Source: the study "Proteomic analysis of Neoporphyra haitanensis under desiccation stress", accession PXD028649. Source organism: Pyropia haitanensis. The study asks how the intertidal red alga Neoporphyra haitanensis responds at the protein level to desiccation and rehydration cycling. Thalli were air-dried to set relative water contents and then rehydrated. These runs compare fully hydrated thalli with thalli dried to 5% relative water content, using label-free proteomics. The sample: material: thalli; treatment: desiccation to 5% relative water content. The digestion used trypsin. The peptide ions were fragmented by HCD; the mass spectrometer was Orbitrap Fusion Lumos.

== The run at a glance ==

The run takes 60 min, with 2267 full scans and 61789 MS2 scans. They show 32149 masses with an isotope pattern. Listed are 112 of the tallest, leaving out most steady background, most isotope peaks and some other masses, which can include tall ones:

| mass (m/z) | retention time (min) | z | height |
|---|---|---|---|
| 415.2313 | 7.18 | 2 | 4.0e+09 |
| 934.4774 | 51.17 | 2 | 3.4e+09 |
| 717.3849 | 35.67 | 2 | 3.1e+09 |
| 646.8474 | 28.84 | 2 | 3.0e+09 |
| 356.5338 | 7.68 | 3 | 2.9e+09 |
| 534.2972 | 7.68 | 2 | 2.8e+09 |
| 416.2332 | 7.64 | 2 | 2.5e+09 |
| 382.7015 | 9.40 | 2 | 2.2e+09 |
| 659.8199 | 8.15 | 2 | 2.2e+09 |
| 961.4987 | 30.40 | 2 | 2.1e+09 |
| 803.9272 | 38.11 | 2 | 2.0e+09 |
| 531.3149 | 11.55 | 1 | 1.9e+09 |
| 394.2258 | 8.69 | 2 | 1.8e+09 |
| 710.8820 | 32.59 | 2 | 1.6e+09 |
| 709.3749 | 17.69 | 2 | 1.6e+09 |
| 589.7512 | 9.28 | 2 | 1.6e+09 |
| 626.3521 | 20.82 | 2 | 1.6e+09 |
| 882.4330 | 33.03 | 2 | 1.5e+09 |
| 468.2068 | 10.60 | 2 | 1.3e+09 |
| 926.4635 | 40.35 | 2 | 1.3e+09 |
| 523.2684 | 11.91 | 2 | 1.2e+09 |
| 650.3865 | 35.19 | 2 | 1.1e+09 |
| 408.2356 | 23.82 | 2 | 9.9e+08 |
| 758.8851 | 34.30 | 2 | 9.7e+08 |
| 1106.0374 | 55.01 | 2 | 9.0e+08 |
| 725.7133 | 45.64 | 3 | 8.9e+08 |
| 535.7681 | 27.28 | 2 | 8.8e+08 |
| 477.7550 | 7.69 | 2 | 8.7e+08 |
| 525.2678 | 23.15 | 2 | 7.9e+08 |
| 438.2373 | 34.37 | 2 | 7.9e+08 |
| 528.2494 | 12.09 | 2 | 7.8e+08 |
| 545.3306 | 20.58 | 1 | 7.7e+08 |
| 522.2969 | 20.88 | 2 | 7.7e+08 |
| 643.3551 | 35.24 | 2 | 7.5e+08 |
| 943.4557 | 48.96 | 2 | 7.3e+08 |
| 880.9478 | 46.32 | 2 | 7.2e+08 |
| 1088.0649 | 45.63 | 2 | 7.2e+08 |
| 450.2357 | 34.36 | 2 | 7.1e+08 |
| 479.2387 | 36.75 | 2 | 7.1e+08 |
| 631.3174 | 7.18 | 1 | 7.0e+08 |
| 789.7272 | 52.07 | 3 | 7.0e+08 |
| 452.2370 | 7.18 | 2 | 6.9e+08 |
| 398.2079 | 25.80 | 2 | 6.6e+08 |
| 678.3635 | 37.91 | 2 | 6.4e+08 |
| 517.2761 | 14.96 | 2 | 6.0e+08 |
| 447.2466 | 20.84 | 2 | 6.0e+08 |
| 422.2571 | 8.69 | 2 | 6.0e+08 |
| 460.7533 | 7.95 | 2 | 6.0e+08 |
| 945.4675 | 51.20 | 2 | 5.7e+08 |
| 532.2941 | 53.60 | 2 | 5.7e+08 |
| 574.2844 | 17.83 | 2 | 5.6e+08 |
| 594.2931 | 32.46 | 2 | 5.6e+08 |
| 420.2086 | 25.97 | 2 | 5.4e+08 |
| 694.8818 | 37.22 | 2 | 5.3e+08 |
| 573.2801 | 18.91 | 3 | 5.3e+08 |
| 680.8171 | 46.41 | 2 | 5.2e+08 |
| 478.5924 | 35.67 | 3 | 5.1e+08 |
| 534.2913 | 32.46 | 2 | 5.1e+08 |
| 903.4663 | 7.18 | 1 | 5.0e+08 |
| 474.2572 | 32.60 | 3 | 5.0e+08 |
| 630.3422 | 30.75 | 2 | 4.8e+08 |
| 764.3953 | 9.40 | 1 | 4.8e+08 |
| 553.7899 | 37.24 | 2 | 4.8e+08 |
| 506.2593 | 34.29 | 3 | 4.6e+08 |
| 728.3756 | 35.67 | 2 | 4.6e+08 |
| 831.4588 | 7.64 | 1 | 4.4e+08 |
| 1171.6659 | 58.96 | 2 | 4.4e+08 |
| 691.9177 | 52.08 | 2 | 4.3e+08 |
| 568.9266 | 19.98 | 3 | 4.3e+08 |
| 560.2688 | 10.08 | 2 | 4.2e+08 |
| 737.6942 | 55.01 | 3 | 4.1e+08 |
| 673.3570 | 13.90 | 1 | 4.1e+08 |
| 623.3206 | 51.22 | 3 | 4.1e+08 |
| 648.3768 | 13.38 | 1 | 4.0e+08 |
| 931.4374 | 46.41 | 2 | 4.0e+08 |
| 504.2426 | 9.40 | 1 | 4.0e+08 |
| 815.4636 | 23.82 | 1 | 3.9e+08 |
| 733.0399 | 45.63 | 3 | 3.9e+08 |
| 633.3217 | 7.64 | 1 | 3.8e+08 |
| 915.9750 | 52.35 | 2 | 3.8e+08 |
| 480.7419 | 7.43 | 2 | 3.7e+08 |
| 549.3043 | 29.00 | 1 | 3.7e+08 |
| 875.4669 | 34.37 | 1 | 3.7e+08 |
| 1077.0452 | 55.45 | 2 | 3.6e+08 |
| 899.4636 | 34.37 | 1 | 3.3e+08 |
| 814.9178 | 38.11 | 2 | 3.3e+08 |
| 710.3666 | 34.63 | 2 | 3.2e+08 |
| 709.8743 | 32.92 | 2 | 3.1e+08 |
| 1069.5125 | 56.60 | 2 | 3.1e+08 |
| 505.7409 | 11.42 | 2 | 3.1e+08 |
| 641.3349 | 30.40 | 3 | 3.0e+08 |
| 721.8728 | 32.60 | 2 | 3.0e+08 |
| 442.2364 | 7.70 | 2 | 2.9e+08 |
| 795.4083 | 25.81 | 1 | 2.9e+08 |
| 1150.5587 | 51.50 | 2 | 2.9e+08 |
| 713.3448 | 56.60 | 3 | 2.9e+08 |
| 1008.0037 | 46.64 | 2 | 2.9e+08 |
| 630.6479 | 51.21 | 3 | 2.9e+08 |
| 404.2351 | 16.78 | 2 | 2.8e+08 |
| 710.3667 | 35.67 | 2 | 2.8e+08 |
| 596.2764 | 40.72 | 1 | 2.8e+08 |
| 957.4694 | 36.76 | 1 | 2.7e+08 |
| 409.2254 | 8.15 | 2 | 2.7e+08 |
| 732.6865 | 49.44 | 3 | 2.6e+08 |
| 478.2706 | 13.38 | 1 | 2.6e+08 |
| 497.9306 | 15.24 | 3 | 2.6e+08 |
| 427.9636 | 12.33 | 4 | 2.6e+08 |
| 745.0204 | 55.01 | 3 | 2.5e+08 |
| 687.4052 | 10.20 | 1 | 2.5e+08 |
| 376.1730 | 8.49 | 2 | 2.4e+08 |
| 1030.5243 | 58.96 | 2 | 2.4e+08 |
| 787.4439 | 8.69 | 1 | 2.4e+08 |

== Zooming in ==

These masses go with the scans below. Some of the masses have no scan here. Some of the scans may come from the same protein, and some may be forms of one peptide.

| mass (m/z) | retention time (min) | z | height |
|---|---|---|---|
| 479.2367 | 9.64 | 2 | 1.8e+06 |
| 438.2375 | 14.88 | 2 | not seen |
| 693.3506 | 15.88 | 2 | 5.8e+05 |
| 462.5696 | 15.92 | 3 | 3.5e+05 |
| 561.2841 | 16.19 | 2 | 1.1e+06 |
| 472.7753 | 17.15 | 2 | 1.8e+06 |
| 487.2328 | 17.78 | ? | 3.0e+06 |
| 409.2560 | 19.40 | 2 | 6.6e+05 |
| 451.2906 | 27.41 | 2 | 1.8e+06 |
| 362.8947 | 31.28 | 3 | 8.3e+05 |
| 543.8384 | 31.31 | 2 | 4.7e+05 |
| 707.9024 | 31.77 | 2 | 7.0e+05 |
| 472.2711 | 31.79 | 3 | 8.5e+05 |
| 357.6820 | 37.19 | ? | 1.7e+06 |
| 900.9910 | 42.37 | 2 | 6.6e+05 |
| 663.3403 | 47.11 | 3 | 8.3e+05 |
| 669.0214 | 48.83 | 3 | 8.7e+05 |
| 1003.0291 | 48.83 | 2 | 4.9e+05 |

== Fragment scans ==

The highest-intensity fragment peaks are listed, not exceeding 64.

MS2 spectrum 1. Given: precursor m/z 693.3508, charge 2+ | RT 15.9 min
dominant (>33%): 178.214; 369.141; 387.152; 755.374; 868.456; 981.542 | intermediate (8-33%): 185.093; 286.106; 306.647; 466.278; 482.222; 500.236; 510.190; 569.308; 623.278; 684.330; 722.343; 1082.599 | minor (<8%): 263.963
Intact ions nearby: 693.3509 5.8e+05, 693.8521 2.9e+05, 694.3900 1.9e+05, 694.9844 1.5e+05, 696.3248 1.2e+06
Peak assignments: 569.308 [y5] | 684.330 [y6] | 755.374 [y7] | 868.456 [y8] | 981.542 [y9] | 1082.599 [y10] | 286.106 [b3-H2O] | 387.152 [b4-H2O] | 500.236 [b5-H2O]
Peptide: DSTTIIADGHEVK
Reliability: near certain
Protein: a variant or close relative of Chaperonin GroEL, chloroplastic (groEL, Q1XDD8, Pyropia yezoensis)

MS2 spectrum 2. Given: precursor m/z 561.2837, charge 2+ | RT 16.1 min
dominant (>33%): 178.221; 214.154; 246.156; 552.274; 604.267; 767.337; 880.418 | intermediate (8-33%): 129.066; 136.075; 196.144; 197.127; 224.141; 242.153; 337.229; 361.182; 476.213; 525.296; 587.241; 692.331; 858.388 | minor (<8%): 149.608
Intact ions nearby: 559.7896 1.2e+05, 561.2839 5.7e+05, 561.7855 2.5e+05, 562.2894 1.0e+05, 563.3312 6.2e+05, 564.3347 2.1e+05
Peak assignments: 246.156 [y2] | 361.182 [y3] | 476.213 [y4] | 604.267 [y5] | 767.337 [y6] | 880.418 [y7] | 242.153 [b2] | 587.241 [y5-NH3] | 224.141 [b2-H2O] | 337.229 [b3-H2O] | 858.388 [b7-H2O] | 214.154 [a2] | 552.274 [prec-H2O 2+] | 136.075 [imm. Y]
Peptide: QILYQDDAR
Reliability: near certain
Protein: Chaperonin GroEL, chloroplastic (groEL, Q1XDD8, Pyropia yezoensis)

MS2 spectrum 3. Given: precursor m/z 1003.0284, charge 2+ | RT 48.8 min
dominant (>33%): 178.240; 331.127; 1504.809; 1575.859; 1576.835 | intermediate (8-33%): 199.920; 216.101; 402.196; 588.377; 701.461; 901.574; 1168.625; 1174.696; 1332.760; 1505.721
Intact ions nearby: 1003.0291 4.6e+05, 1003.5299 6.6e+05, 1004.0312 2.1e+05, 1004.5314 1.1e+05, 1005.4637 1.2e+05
Peak assignments: 588.377 [y6] | 701.461 [y7] | 901.574 [y9] | 1174.696 [y12] | 1332.760 [y14] | 1504.809 [y16] | 1575.859 [y17] | 216.101 [b2] | 331.127 [b3]
Peptide: TNDVAGDGTTTATVLASAIVK
Reliability: very likely
Protein: Chaperonin GroEL, chloroplastic (groEL, Q1XDD8, Pyropia yezoensis)

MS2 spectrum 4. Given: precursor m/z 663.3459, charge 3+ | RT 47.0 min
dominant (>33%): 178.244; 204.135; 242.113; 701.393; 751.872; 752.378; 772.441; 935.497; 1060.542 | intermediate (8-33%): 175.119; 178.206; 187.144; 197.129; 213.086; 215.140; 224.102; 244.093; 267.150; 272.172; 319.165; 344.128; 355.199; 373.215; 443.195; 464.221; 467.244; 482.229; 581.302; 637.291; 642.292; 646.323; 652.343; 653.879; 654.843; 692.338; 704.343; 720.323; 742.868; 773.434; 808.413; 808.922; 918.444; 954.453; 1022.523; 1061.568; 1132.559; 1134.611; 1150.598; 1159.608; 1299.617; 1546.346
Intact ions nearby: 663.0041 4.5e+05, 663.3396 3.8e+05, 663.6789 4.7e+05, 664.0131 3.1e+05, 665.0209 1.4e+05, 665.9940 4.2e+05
Peak assignments: 204.135 [y2] | 319.165 [y3] | 482.229 [y4] | 581.302 [y5] | 1060.542 [y10] | 1159.608 [y11] | 751.872 [y14 2+] | 808.413 [y15 2+] | 373.215 [b4] | 742.868 [y14-H2O 2+] | 242.113 [b3-H2O] | 355.199 [b4-H2O] | 344.128 [int(PDM)] | 443.195 [int(PDMV)] | 752.378 [y14 2+ isotope]
Peptide: ASTIIPDMVGHTIAVYN(+0.98)GK
Reliability: very likely
Protein: Small ribosomal subunit protein uS19c (rps19, M9PQZ6, Pyropia haitanensis)

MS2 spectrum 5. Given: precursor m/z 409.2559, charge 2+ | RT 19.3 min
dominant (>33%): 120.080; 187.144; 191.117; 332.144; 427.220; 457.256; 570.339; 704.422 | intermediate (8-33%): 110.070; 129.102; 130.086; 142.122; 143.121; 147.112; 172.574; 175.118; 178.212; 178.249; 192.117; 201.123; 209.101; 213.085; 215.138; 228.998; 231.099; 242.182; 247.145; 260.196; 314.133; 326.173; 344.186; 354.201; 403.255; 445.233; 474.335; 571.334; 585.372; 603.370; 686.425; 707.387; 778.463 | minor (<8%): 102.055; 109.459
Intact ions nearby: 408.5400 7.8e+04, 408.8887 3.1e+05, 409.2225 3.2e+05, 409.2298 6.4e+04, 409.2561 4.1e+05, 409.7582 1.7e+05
Peak assignments: 147.112 [y1] | 260.196 [y2] | 474.335 [y4] | 603.370 [y5] | 704.422 [y6] | 215.138 [b2] | 344.186 [b3] | 445.233 [b4] | 129.102 [y1-H2O] | 130.086 [y1-NH3] | 326.173 [b3-H2O] | 427.220 [b4-H2O] | 187.144 [a2] | 314.133 [int(TET-H2O)] | 332.144 [int(TET)] | 102.055 [imm. E]
Peptide: ITETIIK
Reliability: near certain
Protein: Nitrogen regulatory protein PII (glnB, M9PRR2, Pyropia haitanensis)

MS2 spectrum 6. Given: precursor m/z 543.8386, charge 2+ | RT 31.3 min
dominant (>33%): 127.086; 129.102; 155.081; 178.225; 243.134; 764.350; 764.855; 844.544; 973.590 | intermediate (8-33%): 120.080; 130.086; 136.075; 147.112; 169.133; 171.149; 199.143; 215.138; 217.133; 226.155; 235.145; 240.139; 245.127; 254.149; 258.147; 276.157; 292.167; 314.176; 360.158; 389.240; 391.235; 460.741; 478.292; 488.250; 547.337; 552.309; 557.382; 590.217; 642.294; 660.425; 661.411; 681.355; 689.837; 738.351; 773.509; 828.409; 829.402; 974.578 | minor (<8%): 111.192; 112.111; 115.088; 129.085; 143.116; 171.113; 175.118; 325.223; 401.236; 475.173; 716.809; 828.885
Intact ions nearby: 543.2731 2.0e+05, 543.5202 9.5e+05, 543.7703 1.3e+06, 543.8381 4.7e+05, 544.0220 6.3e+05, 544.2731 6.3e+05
Peak assignments: 147.112 [y1] | 391.235 [y3] | 547.337 [y4] | 660.425 [y5] | 773.509 [y6] | 844.544 [y7] | 973.590 [y8] | 243.134 [b2] | 314.176 [b3] | 129.102 [y1-H2O] | 130.086 [y1-NH3] | 478.292 [y8-H2O 2+] | 215.138 [a2] | 120.080 [imm. F]
Peptide: IEAIIRPFK
Reliability: near certain
Protein: Nitrogen regulatory protein PII (glnB, M9PRR2, Pyropia haitanensis)

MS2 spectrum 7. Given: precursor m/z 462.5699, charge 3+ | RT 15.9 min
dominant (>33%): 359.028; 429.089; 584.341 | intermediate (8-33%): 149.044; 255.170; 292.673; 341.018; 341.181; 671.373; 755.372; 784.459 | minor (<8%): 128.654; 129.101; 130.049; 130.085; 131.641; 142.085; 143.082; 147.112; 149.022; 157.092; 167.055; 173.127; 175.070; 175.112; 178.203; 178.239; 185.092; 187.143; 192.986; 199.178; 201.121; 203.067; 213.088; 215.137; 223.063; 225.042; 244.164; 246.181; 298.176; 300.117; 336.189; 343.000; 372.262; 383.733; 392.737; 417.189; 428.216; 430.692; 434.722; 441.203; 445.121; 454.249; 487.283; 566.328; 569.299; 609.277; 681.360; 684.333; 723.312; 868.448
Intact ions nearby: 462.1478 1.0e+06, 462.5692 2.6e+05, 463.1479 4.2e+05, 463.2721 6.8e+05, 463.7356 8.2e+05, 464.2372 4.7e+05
Same neutral mass as scan 1, in a different charge state and at about the same time. Shared peaks include that scan's y5, y6, y7 and y8.
Peak assignments: 147.112 [y1] | 246.181 [y2] | 569.299 [y5] | 684.333 [y6] | 755.372 [y7] | 868.448 [y8] | 434.722 [y8 2+] | 203.067 [b2] | 129.101 [y1-H2O] | 130.085 [y1-NH3] | 175.070 [a2]
Peptide: DSTTIIADGHEVK
Reliability: very likely
Protein: a variant or close relative of Chaperonin GroEL, chloroplastic (groEL, Q1XDD8, Pyropia yezoensis)

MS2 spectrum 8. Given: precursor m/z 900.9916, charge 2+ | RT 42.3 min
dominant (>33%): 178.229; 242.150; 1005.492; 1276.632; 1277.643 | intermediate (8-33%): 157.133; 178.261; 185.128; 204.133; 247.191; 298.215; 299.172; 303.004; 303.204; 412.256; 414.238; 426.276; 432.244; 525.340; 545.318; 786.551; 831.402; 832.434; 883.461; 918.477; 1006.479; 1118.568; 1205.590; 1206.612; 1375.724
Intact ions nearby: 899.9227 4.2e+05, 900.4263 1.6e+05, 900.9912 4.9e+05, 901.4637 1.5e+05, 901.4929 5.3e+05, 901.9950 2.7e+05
Peak assignments: 204.133 [y2] | 303.204 [y3] | 432.244 [y4] | 1005.492 [y10] | 1118.568 [y11] | 1205.590 [y12] | 1276.632 [y13] | 1375.724 [y14] | 185.128 [b2] | 298.215 [b3] | 426.276 [b4] | 525.340 [b5] | 414.238 [y4-H2O] | 157.133 [a2] | 242.150 [int(IQ)] | 299.172 [int(QVA)] | 412.256 [int(IQVA)] | 1277.643 [y13 isotope]
Peptide: AIIQVASLSSGNDIEVGK
Reliability: near certain
Protein: Chaperonin GroEL, chloroplastic (groEL, Q1XDD8, Pyropia yezoensis)

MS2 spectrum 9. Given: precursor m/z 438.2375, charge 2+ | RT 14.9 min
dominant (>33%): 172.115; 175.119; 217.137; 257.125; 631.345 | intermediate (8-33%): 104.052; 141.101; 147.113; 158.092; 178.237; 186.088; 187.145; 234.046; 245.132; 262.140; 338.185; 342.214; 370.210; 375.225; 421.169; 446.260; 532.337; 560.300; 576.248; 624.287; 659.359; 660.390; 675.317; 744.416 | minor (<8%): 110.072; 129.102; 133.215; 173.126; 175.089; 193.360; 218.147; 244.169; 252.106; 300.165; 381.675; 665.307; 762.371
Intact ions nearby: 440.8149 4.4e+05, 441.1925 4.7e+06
Peak assignments: 147.113 [y1] | 262.140 [y2] | 375.225 [y3] | 446.260 [y4] | 560.300 [y5] | 631.345 [y6] | 744.416 [y7] | 245.132 [b2] | 129.102 [y1-H2O] | 217.137 [a2] | 257.125 [int(ANA)] | 370.210 [int(IANA)] | 104.052 [imm. M]
Peptide: MIANAIDK
Reliability: near certain
Protein: a variant or close relative of Chaperonin GroEL, chloroplastic (groEL, Q1XDD8, Pyropia yezoensis)

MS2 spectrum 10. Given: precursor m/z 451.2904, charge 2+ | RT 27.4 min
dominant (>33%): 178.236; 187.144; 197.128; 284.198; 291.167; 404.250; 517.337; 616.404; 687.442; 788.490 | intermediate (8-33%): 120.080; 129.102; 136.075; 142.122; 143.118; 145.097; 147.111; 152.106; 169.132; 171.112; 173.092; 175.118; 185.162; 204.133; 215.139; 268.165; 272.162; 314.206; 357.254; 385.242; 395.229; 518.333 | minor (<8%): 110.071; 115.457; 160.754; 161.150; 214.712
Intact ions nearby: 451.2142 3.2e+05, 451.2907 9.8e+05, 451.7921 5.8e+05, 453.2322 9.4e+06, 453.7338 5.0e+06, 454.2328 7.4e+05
Peak assignments: 147.111 [y1] | 204.133 [y2] | 291.167 [y3] | 404.250 [y4] | 517.337 [y5] | 616.404 [y6] | 687.442 [y7] | 788.490 [y8] | 215.139 [b2] | 385.242 [b4] | 129.102 [y1-H2O] | 197.128 [b2-H2O] | 268.165 [b3-H2O] | 187.144 [a2] | 143.118 [int(AV-CO)] | 145.097 [int(TA-CO)] | 171.112 [int(AV)] | 173.092 [int(TA)] | 272.162 [int(TAV)] | 284.198 [int(AVL)] | 314.206 [int(LIS)]
Peptide: LTAVLISGK
Reliability: near certain
Protein: Uncharacterized protein (I4F81_010554, A0ACC3CD92, Pyropia yezoensis)

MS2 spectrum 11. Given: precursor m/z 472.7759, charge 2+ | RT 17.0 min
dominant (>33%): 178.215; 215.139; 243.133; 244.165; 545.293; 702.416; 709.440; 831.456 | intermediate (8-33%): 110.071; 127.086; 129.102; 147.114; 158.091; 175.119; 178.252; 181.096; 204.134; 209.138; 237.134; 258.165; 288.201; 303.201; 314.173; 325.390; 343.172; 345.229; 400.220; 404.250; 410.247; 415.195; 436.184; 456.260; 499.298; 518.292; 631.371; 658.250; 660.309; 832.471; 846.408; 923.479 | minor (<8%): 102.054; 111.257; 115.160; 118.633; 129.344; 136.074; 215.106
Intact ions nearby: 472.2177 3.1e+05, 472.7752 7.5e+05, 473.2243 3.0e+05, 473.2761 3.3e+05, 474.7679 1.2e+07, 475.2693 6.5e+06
Peak assignments: 147.114 [y1] | 204.134 [y2] | 303.201 [y3] | 404.250 [y4] | 518.292 [y5] | 631.371 [y6] | 702.416 [y7] | 831.456 [y8] | 243.133 [b2] | 314.173 [b3] | 129.102 [y1-H2O] | 215.139 [a2] | 400.220 [int(ALNT)] | 102.054 [imm. E]
Peptide: IEALNTVGK
Reliability: very likely
Protein: Small ribosomal subunit protein uS19c (rps19, M9PQZ6, Pyropia haitanensis)

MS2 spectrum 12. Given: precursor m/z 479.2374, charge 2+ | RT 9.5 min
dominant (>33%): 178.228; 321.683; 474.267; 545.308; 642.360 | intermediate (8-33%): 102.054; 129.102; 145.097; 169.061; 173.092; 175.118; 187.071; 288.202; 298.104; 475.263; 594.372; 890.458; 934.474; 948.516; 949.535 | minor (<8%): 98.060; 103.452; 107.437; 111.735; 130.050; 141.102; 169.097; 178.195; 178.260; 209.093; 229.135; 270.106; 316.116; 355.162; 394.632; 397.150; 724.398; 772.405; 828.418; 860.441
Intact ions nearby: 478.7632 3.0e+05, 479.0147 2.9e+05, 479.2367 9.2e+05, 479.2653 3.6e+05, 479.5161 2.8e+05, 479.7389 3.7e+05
Peak assignments: 175.118 [y1] | 288.202 [y2] | 474.267 [y4] | 545.308 [y5] | 642.360 [y6] | 321.683 [y6 2+] | 828.418 [y8] | 187.071 [b2] | 316.116 [b3] | 169.061 [b2-H2O] | 298.104 [b3-H2O] | 102.054 [a1] | 141.102 [int(PA-CO)] | 169.097 [int(PA)] | 355.162 [int(GEPA)]
Peptide: EGEPAGEIR
Reliability: near certain
Protein: Uncharacterized protein (I4F81_010554, A0ACC3CD92, Pyropia yezoensis)

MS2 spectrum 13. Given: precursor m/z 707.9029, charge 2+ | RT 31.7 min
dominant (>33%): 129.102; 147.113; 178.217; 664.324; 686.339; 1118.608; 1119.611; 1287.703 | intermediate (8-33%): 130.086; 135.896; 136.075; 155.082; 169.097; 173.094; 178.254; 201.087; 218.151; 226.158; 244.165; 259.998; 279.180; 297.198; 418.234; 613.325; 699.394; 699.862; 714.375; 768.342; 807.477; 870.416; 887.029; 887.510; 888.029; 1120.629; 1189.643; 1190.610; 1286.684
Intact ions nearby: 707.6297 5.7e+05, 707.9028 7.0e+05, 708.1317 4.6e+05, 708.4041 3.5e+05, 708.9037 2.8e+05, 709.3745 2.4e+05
Peak assignments: 147.113 [y1] | 418.234 [y4] | 1118.608 [y10] | 1189.643 [y11] | 1286.684 [y12] | 226.158 [b2] | 297.198 [b3] | 129.102 [y1-H2O] | 130.086 [y1-NH3] | 279.180 [b3-H2O] | 699.394 [prec-NH3 2+] | 136.075 [imm. Y] | 1119.611 [y10 isotope]
Peptide: KPAPDVYLLAAEK
Reliability: very likely
Protein: Uncharacterized protein (I4F81_002309, A0ACC3BPN9, Pyropia yezoensis)

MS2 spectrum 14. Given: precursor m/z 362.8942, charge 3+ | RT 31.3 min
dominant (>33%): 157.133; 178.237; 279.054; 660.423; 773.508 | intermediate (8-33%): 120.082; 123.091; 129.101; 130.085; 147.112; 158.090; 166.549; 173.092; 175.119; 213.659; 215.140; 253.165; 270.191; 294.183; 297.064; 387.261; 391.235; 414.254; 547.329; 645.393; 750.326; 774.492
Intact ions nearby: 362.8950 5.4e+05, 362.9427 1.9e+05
The same neutral mass as scan 6, in a different charge state and at about the same time. Recurring here: scan 6's y1, y3, y4, y5 and y6.
Peak assignments: 147.112 [y1] | 294.183 [y2] | 391.235 [y3] | 547.329 [y4] | 660.423 [y5] | 773.508 [y6] | 387.261 [y6 2+] | 129.101 [y1-H2O] | 130.085 [y1-NH3] | 414.254 [y7-NH3 2+] | 215.140 [a2] | 270.191 [int(IR)] | 120.082 [imm. F]
Peptide: IEAIIRPFK
Reliability: near certain
Protein: Nitrogen regulatory protein PII (glnB, M9PRR2, Pyropia haitanensis)

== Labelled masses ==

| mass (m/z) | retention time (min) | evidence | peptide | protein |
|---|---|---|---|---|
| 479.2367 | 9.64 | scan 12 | EGEPAGEIR | Uncharacterized protein (A0ACC3CD92) |
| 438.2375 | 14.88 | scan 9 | MIANAIDK | a variant or close relative of groEL |
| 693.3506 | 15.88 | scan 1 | DSTTIIADGHEVK | a variant or close relative of groEL |
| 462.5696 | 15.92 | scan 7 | DSTTIIADGHEVK | a variant or close relative of groEL |
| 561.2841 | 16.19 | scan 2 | QILYQDDAR | groEL |
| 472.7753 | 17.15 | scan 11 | IEALNTVGK | rps19 |
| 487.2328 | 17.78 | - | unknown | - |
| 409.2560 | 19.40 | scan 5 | ITETIIK | glnB |
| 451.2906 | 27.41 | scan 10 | LTAVLISGK | Uncharacterized protein (A0ACC3CD92) |
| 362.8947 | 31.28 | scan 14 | IEAIIRPFK | glnB |
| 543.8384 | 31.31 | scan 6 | IEAIIRPFK | glnB |
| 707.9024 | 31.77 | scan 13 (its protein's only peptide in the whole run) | KPAPDVYLLAAEK | Uncharacterized protein (A0ACC3BPN9) (rests on one peptide) |
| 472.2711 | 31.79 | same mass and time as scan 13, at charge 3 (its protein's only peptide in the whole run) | KPAPDVYLLAAEK | Uncharacterized protein (A0ACC3BPN9) (rests on one peptide) |
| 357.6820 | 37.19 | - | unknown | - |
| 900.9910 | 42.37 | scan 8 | AIIQVASLSSGNDIEVGK | groEL |
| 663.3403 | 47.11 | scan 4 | ASTIIPDMVGHTIAVYN(+0.98)GK | rps19 |
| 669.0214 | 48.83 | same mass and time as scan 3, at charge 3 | TNDVAGDGTTTATVLASAIVK | groEL |
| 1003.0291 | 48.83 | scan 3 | TNDVAGDGTTTATVLASAIVK | groEL |

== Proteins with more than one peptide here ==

- Scans 1, 2, 3, 7, 8 and 9: 5 peptides of Chaperonin GroEL, chloroplastic (groEL, Q1XDD8, Pyropia yezoensis) or of its close relatives.
- Scans 4 and 11: 2 peptides of Small ribosomal subunit protein uS19c (rps19, M9PQZ6, Pyropia haitanensis). These scans cover residues 19-27 and 37-55 of its 92 residues.
- Scans 5, 6 and 14: 2 peptides of Nitrogen regulatory protein PII (glnB, M9PRR2, Pyropia haitanensis). These scans cover residues 4-12 and 73-79 of its 112 residues.
- Scans 10 and 12: 2 peptides of Uncharacterized protein (I4F81_010554, A0ACC3CD92, Pyropia yezoensis). These scans cover residues 5-13 and 99-107 of its 133 residues.